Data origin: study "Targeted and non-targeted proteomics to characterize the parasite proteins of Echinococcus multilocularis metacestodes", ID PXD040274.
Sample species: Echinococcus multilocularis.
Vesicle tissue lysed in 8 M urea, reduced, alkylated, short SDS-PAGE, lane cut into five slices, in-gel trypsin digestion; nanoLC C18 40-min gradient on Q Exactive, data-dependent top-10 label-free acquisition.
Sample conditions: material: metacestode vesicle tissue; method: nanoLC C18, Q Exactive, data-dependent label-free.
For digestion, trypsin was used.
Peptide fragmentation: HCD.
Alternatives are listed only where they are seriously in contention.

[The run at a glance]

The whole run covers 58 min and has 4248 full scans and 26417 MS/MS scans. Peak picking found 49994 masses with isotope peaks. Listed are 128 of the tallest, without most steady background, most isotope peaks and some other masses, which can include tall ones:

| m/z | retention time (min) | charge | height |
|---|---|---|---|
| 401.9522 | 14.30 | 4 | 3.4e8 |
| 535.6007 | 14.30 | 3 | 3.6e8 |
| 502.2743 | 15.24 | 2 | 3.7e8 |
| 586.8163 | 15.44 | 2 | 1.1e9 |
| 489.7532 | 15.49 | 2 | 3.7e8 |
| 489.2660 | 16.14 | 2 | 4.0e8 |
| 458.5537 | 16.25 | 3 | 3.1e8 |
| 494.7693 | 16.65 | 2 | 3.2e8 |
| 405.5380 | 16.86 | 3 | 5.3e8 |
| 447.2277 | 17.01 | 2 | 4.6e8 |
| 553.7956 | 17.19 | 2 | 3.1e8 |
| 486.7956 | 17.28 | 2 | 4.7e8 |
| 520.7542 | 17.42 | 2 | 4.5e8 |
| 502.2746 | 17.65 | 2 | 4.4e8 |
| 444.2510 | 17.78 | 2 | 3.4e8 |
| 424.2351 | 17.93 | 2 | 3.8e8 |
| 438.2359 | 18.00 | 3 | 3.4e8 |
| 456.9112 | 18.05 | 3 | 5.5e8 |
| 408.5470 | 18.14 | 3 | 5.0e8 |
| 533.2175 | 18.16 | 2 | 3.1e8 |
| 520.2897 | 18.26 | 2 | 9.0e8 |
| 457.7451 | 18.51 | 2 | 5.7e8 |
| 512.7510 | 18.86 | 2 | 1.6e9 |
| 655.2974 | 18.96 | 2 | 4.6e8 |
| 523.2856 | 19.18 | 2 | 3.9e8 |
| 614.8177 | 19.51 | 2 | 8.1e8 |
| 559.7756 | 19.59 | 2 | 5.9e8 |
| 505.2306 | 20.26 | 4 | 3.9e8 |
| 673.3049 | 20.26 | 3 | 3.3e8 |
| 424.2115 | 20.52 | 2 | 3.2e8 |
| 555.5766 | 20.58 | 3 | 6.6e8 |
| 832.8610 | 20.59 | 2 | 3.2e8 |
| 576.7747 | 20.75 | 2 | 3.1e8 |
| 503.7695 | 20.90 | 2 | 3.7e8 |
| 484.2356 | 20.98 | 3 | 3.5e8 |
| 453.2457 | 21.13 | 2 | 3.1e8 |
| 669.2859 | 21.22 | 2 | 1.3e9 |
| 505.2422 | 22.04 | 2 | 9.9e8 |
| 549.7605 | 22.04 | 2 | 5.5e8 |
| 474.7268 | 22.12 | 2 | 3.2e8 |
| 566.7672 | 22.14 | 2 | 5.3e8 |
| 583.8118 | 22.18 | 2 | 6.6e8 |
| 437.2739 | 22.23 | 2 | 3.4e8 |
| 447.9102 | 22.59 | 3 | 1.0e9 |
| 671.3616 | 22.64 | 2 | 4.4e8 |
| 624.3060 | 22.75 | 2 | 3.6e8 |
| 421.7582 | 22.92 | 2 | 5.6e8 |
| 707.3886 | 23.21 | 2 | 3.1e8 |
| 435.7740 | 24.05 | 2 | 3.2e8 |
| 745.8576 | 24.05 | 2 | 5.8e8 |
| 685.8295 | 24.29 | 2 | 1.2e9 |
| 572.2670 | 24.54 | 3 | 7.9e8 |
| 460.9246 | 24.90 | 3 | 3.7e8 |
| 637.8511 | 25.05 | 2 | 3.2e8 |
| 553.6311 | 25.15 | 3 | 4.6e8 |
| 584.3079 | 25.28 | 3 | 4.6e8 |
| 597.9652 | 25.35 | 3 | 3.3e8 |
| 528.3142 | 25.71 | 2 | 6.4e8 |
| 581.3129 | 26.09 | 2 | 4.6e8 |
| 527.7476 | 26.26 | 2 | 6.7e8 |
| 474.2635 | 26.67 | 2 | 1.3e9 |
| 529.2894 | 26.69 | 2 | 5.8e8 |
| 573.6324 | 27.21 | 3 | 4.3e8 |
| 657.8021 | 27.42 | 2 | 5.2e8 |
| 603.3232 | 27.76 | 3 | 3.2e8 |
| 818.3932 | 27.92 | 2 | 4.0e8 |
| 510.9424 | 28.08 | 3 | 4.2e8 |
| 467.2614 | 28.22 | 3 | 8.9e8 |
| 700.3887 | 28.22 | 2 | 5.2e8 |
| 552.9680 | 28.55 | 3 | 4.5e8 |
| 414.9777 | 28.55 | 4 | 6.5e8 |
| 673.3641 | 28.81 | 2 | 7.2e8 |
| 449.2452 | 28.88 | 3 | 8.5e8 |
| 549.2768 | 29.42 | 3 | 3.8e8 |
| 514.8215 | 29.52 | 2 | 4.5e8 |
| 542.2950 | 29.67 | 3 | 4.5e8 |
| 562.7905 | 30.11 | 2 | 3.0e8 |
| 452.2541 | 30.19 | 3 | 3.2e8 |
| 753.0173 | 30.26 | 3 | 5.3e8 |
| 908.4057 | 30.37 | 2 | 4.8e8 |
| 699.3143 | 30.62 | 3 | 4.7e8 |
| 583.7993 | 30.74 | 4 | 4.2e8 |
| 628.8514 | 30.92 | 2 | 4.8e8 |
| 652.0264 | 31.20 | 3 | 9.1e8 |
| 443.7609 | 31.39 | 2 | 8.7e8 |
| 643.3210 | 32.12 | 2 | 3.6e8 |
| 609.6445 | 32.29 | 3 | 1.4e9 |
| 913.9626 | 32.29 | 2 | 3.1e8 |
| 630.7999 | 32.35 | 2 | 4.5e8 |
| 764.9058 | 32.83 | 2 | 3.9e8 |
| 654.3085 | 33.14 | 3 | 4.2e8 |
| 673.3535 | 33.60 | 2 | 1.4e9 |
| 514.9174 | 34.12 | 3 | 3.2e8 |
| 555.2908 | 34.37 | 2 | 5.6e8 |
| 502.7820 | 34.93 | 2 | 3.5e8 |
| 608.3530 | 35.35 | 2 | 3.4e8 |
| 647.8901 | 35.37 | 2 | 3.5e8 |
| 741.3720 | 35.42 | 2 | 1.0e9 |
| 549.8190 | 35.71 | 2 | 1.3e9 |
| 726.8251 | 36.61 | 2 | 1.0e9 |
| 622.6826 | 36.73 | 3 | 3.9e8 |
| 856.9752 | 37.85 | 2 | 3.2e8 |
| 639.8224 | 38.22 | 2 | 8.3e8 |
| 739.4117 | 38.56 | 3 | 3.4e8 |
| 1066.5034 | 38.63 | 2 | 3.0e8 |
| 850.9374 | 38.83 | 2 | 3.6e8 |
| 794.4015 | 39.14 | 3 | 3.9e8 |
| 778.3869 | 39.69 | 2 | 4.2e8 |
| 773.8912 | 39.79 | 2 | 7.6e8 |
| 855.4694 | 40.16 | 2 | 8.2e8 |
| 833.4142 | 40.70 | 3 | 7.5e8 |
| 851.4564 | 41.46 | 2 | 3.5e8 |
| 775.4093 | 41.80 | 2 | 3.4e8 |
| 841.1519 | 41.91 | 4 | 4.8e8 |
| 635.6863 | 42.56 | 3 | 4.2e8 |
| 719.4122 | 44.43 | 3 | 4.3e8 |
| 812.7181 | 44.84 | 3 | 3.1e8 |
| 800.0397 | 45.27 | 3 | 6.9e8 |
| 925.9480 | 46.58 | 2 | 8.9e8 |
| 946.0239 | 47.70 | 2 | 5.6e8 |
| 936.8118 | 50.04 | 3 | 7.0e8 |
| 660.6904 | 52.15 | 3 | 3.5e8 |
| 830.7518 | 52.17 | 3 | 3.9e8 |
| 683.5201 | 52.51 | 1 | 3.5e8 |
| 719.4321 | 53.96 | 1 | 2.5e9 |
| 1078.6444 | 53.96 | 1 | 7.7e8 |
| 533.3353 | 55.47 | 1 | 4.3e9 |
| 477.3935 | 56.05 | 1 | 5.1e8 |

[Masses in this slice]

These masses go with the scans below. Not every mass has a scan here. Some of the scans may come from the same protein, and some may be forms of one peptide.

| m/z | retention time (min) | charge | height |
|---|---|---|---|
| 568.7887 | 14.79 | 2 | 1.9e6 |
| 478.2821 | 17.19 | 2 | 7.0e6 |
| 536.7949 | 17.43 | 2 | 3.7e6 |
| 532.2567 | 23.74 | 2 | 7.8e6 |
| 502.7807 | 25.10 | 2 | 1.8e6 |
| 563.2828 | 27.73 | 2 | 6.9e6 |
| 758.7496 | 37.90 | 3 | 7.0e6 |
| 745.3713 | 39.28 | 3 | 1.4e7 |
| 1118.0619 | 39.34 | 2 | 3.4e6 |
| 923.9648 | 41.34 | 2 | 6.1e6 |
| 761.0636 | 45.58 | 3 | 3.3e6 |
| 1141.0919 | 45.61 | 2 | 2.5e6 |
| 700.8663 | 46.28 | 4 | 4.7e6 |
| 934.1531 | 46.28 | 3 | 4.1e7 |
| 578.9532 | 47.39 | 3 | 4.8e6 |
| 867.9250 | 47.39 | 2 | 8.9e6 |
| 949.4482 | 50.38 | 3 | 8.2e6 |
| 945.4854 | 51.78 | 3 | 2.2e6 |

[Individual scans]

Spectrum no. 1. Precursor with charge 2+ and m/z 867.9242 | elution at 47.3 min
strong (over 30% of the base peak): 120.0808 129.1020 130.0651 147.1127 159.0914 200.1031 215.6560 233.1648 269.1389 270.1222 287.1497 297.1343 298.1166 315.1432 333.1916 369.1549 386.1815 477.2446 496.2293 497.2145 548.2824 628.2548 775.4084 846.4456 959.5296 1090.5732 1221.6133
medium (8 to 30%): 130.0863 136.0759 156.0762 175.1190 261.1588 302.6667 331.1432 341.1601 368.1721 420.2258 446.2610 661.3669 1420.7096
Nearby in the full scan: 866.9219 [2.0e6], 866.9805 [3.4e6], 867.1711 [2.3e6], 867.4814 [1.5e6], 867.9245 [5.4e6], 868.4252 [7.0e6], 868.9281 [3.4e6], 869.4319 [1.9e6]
ID: QWAQMMLANIAGSWK 99%
Assigned peaks:
* 287.1497 = a_2
* 386.1815 = b_3
* 497.2145 = b_4-NH3
* 548.2824 = y_5
* 159.0914 = immonium W
* 477.2446 = y_4
* 200.1031 = internal AQ
* 846.4456 = y_8
* 369.1549 = b_3-NH3
* 298.1166 = b_2-NH3
* 297.1343 = b_2-H2O
* 1090.5732 = y_10
* 959.5296 = y_9
* 628.2548 = b_5-NH3
* 315.1432 = b_2
* 1221.6133 = y_11
* 333.1916 = y_2
* 775.4084 = y_7
* 147.1127 = y_1
* 496.2293 = b_4-H2O
* 129.1020 = y_1-H2O
* 368.1721 = b_3-H2O
* 661.3669 = y_6
* 1420.7096 = y_13
* 420.2258 = y_3
* 130.0863 = y_1-NH3
* 331.1432 = internal AQM

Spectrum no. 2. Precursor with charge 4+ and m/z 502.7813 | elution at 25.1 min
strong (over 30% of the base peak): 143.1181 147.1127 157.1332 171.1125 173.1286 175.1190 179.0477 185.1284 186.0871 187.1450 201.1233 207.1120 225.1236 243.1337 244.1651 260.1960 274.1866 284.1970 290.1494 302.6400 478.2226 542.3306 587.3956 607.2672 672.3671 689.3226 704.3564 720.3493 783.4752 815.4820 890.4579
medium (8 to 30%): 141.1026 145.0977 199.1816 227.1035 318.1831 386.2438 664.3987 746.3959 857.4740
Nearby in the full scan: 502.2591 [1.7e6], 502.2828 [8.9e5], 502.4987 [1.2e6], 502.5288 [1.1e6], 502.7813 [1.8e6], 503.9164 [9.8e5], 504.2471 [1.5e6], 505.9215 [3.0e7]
ID: not identified

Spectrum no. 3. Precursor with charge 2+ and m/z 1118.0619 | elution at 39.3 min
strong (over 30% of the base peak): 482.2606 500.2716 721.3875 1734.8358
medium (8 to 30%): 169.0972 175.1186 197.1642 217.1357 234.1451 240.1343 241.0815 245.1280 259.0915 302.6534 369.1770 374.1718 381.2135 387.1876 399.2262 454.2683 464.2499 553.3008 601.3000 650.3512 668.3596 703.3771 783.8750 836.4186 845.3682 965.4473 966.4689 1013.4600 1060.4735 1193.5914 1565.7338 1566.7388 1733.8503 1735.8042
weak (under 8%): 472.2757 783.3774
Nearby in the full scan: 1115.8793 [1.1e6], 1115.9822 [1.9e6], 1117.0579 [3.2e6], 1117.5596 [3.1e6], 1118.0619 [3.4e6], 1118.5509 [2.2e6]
ID: EEKLPAPFENLEDPAATFSK with an M+2 precursor 95% / EEKLPAPFEN[Deamidated]LEDPAATFSK with an M+1 precursor 5%
Assigned peaks under the best match:
* 482.2606 = y_4
* 721.3875 = y_7
* 500.2716 = b_4
* 1734.8358 = b_16-NH3
* 234.1451 = y_2
* 1566.7388 = y_14 iso1
* 369.1770 = b_3-H2O
* 240.1343 = internal PAA
* 381.2135 = y_3
* 387.1876 = b_3
* 783.8750 = y_14++ iso1
* 464.2499 = y_4-H2O
* 374.1718 = internal PFE
* 836.4186 = y_8
* 553.3008 = y_5
* 169.0972 = internal PA
* 245.1280 = internal PF
* 217.1357 = internal PF-CO
* 965.4473 = y_9
* 650.3512 = b_6-H2O
* 241.0815 = b_2-H2O
* 1733.8503 = y_16
* 1565.7338 = y_14
* 703.3771 = y_7-H2O
* 601.3000 = internal PFENL
* 259.0915 = b_2
* 668.3596 = b_6
* 783.3774 = y_14++
* 472.2757 = a_4

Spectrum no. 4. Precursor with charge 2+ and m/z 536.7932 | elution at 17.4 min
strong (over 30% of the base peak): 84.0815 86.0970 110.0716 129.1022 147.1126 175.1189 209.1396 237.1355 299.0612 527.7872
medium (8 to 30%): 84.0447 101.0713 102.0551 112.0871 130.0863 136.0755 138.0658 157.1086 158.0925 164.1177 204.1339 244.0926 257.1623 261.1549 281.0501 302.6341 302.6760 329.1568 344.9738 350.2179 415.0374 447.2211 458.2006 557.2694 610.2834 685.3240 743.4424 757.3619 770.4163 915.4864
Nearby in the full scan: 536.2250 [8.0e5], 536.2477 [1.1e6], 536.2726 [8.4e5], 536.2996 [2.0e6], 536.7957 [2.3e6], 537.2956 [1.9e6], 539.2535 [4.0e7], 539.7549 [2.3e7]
ID: HVIIYNEGK 99%
Assigned peaks:
* 110.0716 = immonium H
* 129.1022 = y_1-H2O
* 209.1396 = a_2
* 527.7872 = prec-H2O++
* 86.0970 = immonium L/I
* 84.0815 = immonium K-NH3
* 237.1355 = b_2
* 147.1126 = y_1
* 244.0926 = internal NE
* 130.0863 = y_1-NH3
* 84.0447 = immonium E-H2O
* 204.1339 = y_2
* 136.0755 = immonium Y
* 610.2834 = y_5
* 102.0551 = immonium E
* 350.2179 = b_3
* 447.2211 = y_4

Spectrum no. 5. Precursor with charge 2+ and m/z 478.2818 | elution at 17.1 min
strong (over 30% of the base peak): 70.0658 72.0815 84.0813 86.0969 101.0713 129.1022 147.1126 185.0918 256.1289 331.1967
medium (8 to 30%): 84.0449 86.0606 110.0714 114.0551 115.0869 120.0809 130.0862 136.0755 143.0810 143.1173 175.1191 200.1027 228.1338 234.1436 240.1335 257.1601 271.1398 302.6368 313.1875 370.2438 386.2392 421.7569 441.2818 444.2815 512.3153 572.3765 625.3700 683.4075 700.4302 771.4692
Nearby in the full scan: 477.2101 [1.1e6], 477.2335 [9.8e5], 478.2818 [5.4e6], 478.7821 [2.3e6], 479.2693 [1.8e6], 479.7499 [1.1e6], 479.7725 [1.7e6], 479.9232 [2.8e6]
ID: [Acetyl]-AAAQKLPSK 99%
Assigned peaks:
* 185.0918 = b_2
* 331.1967 = y_3
* 86.0969 = immonium L/I
* 129.1022 = y_1-H2O
* 147.1126 = y_1
* 84.0813 = immonium K-NH3
* 101.0713 = immonium Q
* 70.0658 = immonium P
* 256.1289 = b_3
* 130.0862 = y_1-NH3
* 114.0551 = b_1
* 234.1436 = y_2
* 444.2815 = y_4
* 572.3765 = y_5
* 115.0869 = internal AA-CO
* 143.0810 = internal AA
* 200.1027 = internal AQ
* 625.3700 = b_6
* 313.1875 = b_6++
* 86.0606 = a_1
* 700.4302 = y_6
* 441.2818 = internal AQKL
* 421.7569 = y_8++
* 683.4075 = y_6-NH3
* 228.1338 = a_3
* 370.2438 = internal QKL
* 84.0449 = immonium Q-NH3
* 771.4692 = y_7
* 386.2392 = y_7++
* 271.1398 = internal AAQ
* 257.1601 = internal QK

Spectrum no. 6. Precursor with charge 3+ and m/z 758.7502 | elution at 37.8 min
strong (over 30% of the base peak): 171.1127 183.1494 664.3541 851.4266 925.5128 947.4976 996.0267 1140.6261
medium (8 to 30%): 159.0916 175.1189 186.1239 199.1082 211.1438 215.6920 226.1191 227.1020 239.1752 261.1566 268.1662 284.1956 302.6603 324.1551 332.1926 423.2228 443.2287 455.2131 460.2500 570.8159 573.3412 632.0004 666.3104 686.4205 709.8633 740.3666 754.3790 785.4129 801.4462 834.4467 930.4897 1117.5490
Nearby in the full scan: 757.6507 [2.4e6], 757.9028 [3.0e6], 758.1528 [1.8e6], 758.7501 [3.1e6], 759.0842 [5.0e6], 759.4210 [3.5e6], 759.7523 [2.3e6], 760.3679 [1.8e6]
ID: AVLPPEVGGEGKPLEDLIQANK 99%
Assigned peaks:
* 171.1127 = b_2
* 996.0267 = y_19++
* 664.3541 = y_19+++
* 1140.6261 = y_10
* 947.4976 = y_18++
* 183.1494 = internal LP-CO
* 460.2500 = y_4
* 332.1926 = y_3
* 227.1020 = internal PE
* 930.4897 = y_8
* 211.1438 = internal LP
* 570.8159 = y_10++
* 261.1566 = y_2
* 186.1239 = internal GK
* 284.1956 = b_3
* 324.1551 = internal PPE
* 686.4205 = y_6
* 455.2131 = internal PLED
* 423.2228 = internal PPEV
* 801.4462 = y_7
* 573.3412 = y_5
* 834.4467 = y_16++
* 443.2287 = y_4-NH3
* 199.1082 = internal PE-CO

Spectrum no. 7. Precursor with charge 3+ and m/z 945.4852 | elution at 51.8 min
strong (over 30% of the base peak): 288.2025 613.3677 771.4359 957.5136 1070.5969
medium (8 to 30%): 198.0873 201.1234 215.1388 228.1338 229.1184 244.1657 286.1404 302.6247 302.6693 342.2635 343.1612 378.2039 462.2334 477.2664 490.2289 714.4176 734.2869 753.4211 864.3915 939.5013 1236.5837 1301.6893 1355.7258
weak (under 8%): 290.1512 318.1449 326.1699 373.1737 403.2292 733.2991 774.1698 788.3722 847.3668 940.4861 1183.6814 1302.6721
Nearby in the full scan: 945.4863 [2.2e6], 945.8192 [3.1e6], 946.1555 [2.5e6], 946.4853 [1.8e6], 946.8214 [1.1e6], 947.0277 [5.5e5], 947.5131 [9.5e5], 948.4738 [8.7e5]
ID: LDNFC[Carbamidomethyl]TLSTVQSIGDIIWGTPLDLR 99%
Assigned peaks:
* 288.2025 = y_2
* 771.4359 = y_7
* 957.5136 = y_8
* 613.3677 = y_5
* 1070.5969 = y_9
* 714.4176 = y_6
* 1355.7258 = y_12
* 201.1234 = a_2
* 286.1404 = internal IGD
* 215.1388 = internal TL
* 343.1612 = b_3
* 864.3915 = b_7
* 462.2334 = a_4
* 229.1184 = b_2
* 753.4211 = y_7-H2O
* 490.2289 = b_4
* 939.5013 = y_8-H2O
* 228.1338 = internal VQ
* 734.2869 = b_6-NH3
* 847.3668 = b_7-NH3
* 373.1737 = internal SIGD
* 733.2991 = b_6-H2O
* 1183.6814 = y_10
* 403.2292 = y_3
* 326.1699 = internal PLD
* 940.4861 = y_8-NH3

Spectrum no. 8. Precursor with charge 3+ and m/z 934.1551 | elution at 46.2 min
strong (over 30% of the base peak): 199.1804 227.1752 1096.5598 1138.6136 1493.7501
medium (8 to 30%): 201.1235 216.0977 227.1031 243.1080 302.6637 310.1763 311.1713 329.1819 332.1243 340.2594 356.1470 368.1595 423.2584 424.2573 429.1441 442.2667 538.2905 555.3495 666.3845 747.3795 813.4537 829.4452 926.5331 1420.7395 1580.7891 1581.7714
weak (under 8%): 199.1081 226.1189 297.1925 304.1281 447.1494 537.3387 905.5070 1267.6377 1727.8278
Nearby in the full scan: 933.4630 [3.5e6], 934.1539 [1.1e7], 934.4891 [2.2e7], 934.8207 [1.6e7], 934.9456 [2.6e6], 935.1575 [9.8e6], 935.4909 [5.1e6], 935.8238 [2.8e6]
ID: LILSQIGQGYFSPEEPDLFKDIYK 99%
Assigned peaks:
* 199.1804 = a_2
* 227.1752 = b_2
* 1138.6136 = y_9
* 1493.7501 = y_12
* 329.1819 = internal LSQ
* 216.0977 = internal SQ
* 311.1713 = internal LSQ-H2O
* 356.1470 = internal PEE
* 310.1763 = y_2
* 227.1031 = internal PE
* 747.3795 = y_12++
* 555.3495 = b_5
* 666.3845 = y_5
* 442.2667 = internal ILSQ
* 340.2594 = b_3
* 201.1235 = internal LS
* 1580.7891 = y_13
* 813.4537 = y_6
* 926.5331 = y_7
* 423.2584 = y_3
* 243.1080 = internal GQG
* 538.2905 = y_4
* 368.1595 = internal GYF
* 199.1081 = internal PE-CO
* 537.3387 = b_5-H2O

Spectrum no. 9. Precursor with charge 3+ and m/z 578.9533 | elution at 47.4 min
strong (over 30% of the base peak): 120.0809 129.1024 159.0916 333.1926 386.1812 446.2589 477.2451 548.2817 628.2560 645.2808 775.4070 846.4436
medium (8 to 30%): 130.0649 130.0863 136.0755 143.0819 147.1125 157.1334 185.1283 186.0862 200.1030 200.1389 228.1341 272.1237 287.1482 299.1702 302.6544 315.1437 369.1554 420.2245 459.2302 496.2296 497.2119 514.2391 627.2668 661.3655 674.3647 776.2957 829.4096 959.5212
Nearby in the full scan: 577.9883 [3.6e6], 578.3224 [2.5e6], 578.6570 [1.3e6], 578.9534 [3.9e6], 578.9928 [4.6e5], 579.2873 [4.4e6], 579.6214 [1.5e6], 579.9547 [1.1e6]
The same neutral mass as scan 1, in a different charge state and at about the same time. Shared peaks include scan 1's y_2, y_3, y_4, y_5, y_6, y_7, y_8 and y_9.
ID: QWAQMMLANIAGSWK 99%
Assigned peaks:
* 548.2817 = y_5
* 159.0916 = immonium W
* 477.2451 = y_4
* 645.2808 = b_5
* 628.2560 = b_5-NH3
* 846.4436 = y_8
* 333.1926 = y_2
* 129.1024 = y_1-H2O
* 386.1812 = b_3
* 775.4070 = y_7
* 147.1125 = y_1
* 497.2119 = b_4-NH3
* 200.1389 = internal NI-CO
* 514.2391 = b_4
* 661.3655 = y_6
* 627.2668 = b_5-H2O
* 496.2296 = b_4-H2O
* 200.1030 = internal AQ
* 186.0862 = internal AN
* 420.2245 = y_3
* 299.1702 = internal LAN
* 185.1283 = internal LA
* 959.5212 = y_9
* 130.0863 = y_1-NH3
* 369.1554 = b_3-NH3
* 459.2302 = y_4-H2O
* 228.1341 = internal NI
* 157.1334 = internal LA-CO
* 287.1482 = a_2
* 315.1437 = b_2

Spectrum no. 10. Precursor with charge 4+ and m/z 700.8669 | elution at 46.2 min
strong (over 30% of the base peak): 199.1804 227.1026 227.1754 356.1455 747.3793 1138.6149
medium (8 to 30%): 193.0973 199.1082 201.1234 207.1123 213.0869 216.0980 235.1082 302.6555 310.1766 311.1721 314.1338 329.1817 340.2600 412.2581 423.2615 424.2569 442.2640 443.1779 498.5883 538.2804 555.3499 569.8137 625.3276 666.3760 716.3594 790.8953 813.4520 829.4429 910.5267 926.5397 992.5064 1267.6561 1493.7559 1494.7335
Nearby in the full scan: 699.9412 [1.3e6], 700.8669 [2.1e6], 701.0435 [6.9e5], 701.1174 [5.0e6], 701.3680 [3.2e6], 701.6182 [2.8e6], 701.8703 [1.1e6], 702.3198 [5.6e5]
Same neutral mass as scan 8, at another charge and at about the same time. The peaks in common include scan 8's y_3, y_4, y_5, y_6, y_7, y_9, y_12 and y_12++.
ID: LILSQIGQGYFSPEEPDLFKDIYK 99%
Assigned peaks:
* 199.1804 = a_2
* 1138.6149 = y_9
* 747.3793 = y_12++
* 227.1754 = b_2
* 227.1026 = internal PE
* 356.1455 = internal PEE
* 199.1082 = internal PE-CO
* 329.1817 = internal LSQ
* 310.1766 = y_2
* 790.8953 = y_13++
* 311.1721 = internal LSQ-H2O
* 555.3499 = b_5
* 569.8137 = y_9++
* 625.3276 = y_10-H2O++
* 216.0980 = internal SQ
* 1493.7559 = y_12
* 498.5883 = y_12+++
* 201.1234 = internal LS
* 666.3760 = y_5
* 1267.6561 = y_10
* 813.4520 = y_6
* 207.1123 = internal FS-CO
* 443.1779 = internal SPEE
* 314.1338 = internal SPE
* 442.2640 = internal ILSQ
* 340.2600 = b_3
* 235.1082 = internal FS
* 538.2804 = y_4
* 926.5397 = y_7
* 213.0869 = internal PD
* 423.2615 = y_3
* 716.3594 = internal PDLFKD
* 910.5267 = b_9

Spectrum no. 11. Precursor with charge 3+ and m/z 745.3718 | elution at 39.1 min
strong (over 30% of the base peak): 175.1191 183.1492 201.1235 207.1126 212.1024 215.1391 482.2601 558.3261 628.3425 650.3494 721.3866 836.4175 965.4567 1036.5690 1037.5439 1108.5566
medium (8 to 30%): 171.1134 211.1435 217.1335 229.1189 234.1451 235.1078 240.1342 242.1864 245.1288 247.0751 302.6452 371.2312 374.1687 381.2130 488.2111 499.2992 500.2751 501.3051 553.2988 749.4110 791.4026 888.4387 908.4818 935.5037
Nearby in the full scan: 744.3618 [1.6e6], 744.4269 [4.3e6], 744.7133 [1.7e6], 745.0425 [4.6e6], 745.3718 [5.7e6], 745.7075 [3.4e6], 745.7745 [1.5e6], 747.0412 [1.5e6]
ID: EEKLPAPFENLEDPAATFSK with an M+1 precursor 85%
Assigned peaks:
* 721.3866 = y_7
* 482.2601 = y_4
* 650.3494 = b_6-H2O
* 965.4567 = y_9
* 836.4175 = y_8
* 488.2111 = internal PFEN
* 240.1342 = internal PAA
* 381.2130 = y_3
* 371.2312 = internal EKL
* 374.1687 = internal PFE
* 234.1451 = y_2
* 500.2751 = b_4
* 553.2988 = y_5

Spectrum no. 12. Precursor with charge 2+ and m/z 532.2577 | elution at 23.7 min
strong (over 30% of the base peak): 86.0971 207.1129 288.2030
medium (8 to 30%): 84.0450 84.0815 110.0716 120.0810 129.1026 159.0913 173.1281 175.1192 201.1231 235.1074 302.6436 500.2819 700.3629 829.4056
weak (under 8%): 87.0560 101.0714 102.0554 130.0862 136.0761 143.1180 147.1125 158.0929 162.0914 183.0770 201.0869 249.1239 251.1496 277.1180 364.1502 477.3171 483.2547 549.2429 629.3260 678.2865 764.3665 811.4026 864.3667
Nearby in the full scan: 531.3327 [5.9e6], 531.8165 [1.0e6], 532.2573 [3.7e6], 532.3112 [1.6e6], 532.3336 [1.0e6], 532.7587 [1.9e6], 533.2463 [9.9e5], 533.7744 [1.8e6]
ID: SFEAEPDLR 99%
Assigned peaks:
* 207.1129 = a_2
* 288.2030 = y_2
* 86.0971 = immonium L/I
* 120.0810 = immonium F
* 500.2819 = y_4
* 235.1074 = b_2
* 175.1192 = y_1
* 700.3629 = y_6
* 829.4056 = y_7
* 84.0450 = immonium E-H2O
* 102.0554 = immonium E
* 364.1502 = b_3
* 483.2547 = y_4-NH3
* 629.3260 = y_5
* 811.4026 = y_7-H2O
* 183.0770 = internal EA-H2O
* 277.1180 = internal FE
* 158.0929 = y_1-NH3
* 249.1239 = internal FE-CO
* 201.0869 = internal EA

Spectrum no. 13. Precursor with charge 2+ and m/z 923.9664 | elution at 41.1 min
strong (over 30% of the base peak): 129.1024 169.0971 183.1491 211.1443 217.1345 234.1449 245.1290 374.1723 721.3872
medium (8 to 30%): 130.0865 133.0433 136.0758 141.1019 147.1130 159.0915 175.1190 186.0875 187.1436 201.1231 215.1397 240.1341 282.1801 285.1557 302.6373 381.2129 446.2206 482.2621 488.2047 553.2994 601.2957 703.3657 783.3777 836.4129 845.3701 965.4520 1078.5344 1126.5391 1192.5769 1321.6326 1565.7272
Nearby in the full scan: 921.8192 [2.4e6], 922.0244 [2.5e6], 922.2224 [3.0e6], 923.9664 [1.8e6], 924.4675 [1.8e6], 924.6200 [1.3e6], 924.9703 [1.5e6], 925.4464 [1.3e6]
ID: LPAPFENLEDPAATFSK 99%
Assigned peaks:
* 721.3872 = y_7
* 211.1443 = b_2
* 129.1024 = y_1-H2O
* 183.1491 = a_2
* 217.1345 = internal PF-CO
* 245.1290 = internal PF
* 169.0971 = internal PA
* 234.1449 = y_2
* 374.1723 = internal PFE
* 783.3777 = y_14++
* 482.2621 = y_4
* 965.4520 = y_9
* 1126.5391 = b_10
* 381.2129 = y_3
* 147.1130 = y_1
* 836.4129 = y_8
* 1192.5769 = y_11
* 282.1801 = b_3
* 141.1019 = internal PA-CO
* 130.0865 = y_1-NH3
* 553.2994 = y_5
* 240.1341 = internal PAA
* 1321.6326 = y_12
* 703.3657 = y_7-H2O
* 1565.7272 = y_14
* 1078.5344 = y_10
* 601.2957 = internal PFENL

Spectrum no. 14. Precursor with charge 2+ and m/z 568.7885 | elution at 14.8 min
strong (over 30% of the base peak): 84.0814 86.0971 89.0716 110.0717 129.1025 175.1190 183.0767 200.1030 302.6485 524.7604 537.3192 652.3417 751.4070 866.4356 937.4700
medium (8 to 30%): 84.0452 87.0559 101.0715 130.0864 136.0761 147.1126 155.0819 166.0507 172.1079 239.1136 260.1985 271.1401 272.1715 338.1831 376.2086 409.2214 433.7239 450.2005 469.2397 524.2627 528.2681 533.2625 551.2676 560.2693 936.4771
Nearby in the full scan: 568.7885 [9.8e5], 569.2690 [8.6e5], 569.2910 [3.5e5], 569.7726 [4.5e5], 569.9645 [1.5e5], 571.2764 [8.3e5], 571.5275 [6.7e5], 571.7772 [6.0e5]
ID: AQADVDKAYR 99%
Assigned peaks:
* 200.1030 = b_2
* 937.4700 = y_8
* 183.0767 = b_2-NH3
* 537.3192 = y_4
* 751.4070 = y_6
* 652.3417 = y_5
* 175.1190 = y_1
* 524.7604 = y_9-NH3++
* 84.0814 = immonium K-NH3
* 866.4356 = y_7
* 409.2214 = y_3
* 469.2397 = y_8++
* 524.2627 = y_9-H2O++
* 136.0761 = immonium Y
* 271.1401 = b_3
* 338.1831 = y_2
* 376.2086 = y_6++
* 560.2693 = prec-NH3++
* 84.0452 = immonium Q-NH3
* 433.7239 = y_7++
* 533.2625 = y_9++
* 101.0715 = immonium Q
* 172.1079 = a_2

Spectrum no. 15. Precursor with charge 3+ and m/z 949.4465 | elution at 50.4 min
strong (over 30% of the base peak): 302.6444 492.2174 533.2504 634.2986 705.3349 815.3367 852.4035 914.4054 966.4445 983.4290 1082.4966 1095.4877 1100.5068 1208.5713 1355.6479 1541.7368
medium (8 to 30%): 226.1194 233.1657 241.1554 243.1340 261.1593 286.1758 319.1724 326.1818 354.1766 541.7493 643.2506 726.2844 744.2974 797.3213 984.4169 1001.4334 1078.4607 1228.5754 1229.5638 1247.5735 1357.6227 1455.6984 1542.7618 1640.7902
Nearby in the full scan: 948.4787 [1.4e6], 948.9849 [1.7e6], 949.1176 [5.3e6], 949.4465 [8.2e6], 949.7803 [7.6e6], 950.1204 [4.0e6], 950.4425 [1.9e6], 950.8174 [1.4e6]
ID: no reliable match

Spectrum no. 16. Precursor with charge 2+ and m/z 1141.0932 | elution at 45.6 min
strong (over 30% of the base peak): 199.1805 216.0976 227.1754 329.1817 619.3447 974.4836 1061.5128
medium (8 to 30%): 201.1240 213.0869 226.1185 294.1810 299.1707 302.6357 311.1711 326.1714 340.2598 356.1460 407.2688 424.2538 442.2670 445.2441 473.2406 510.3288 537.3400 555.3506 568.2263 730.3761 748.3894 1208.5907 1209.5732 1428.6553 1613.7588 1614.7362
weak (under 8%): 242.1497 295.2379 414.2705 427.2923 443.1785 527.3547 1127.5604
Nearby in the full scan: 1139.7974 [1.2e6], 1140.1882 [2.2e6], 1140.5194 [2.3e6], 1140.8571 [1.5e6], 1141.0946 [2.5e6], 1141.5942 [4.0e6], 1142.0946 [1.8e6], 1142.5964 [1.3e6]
Relative to scan 10, the neutral mass is about 519.27 Da lighter. Recurring here: that scan's b_2, b_3 and b_5. Moved by the same mass: scan 10's y_6 to 294.1810 (y_2 here), y_7 to 407.2688 (y_3 here), y_9 to 619.3447 (y_5 here), y_10 to 748.3894 (y_6 here), y_12 to 974.4836 (y_8 here).
ID: LILSQIGQGYFSPEEPDLFK 99%
Assigned peaks:
* 619.3447 = y_5
* 227.1754 = b_2
* 974.4836 = y_8
* 199.1805 = a_2
* 329.1817 = internal LSQ
* 216.0976 = internal SQ
* 1061.5128 = y_9
* 311.1711 = internal LSQ-H2O
* 442.2670 = internal ILSQ
* 340.2598 = b_3
* 555.3506 = b_5
* 294.1810 = y_2
* 356.1460 = internal PEE
* 326.1714 = internal PDL
* 1208.5907 = y_10
* 213.0869 = internal PD
* 1428.6553 = y_12
* 1613.7588 = y_14
* 748.3894 = y_6
* 407.2688 = y_3
* 201.1240 = internal LS
* 537.3400 = b_5-H2O
* 730.3761 = y_6-H2O
* 299.1707 = internal QIG
* 568.2263 = internal PEEPD
* 473.2406 = internal PDLF
* 242.1497 = internal QI
* 527.3547 = a_5
* 427.2923 = b_4
* 443.1785 = internal SPEE

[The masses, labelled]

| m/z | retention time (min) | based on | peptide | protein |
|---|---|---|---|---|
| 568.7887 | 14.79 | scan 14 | AQADVDKAYR | Alpha-1,4 glucan phosphorylase (A0A068XZS0) |
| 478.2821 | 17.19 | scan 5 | [Acetyl]-AAAQKLPSK | Alpha tocopherol transfer protein (U6HVU4) |
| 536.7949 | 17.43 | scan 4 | HVIIYNEGK | Alpha tocopherol transfer protein (U6HVU4) |
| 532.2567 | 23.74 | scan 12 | SFEAEPDLR | Alpha tocopherol transfer protein (U6HVU4) |
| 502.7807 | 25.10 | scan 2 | unlabelled | - |
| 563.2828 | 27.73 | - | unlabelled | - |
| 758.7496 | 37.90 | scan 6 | AVLPPEVGGEGKPLEDLIQANK | Alpha tocopherol transfer protein (U6HVU4) |
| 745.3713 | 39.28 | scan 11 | EEKLPAPFENLEDPAATFSK with an M+1 precursor | Alpha-1,4 glucan phosphorylase (A0A068XZS0) |
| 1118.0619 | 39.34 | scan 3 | EEKLPAPFENLEDPAATFSK with an M+2 precursor | Alpha-1,4 glucan phosphorylase (A0A068XZS0) |
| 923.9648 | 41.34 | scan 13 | LPAPFENLEDPAATFSK | Alpha-1,4 glucan phosphorylase (A0A068XZS0) |
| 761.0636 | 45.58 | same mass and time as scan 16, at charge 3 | LILSQIGQGYFSPEEPDLFK | Alpha-1,4 glucan phosphorylase (A0A068XZS0) |
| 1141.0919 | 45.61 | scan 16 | LILSQIGQGYFSPEEPDLFK | Alpha-1,4 glucan phosphorylase (A0A068XZS0) |
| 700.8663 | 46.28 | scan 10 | LILSQIGQGYFSPEEPDLFKDIYK | Alpha-1,4 glucan phosphorylase (A0A068XZS0) |
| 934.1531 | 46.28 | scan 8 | LILSQIGQGYFSPEEPDLFKDIYK | Alpha-1,4 glucan phosphorylase (A0A068XZS0) |
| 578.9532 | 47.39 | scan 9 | QWAQMMLANIAGSWK | Alpha-1,4 glucan phosphorylase (A0A068XZS0) |
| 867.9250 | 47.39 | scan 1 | QWAQMMLANIAGSWK | Alpha-1,4 glucan phosphorylase (A0A068XZS0) |
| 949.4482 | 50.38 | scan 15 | unlabelled | - |
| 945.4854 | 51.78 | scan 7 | LDNFC[Carbamidomethyl]TLSTVQSIGDIIWGTPLDLR | Alpha tocopherol transfer protein (U6HVU4) |

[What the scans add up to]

- Scans 1, 3, 8, 9, 10, 11, 13, 14 and 16: 6 peptides of Alpha-1,4 glucan phosphorylase (EmuJ_000501500, A0A068XZS0). These scans cover residues 738-761, 781-790, 794-808 and 829-848 of its 848 residues.
- Scans 4, 5, 6, 7 and 12: 5 peptides of Alpha tocopherol transfer protein (EmuJ_000757800, U6HVU4). These scans cover residues 2-10, 70-94, 197-205 and 236-266 of its 322 residues.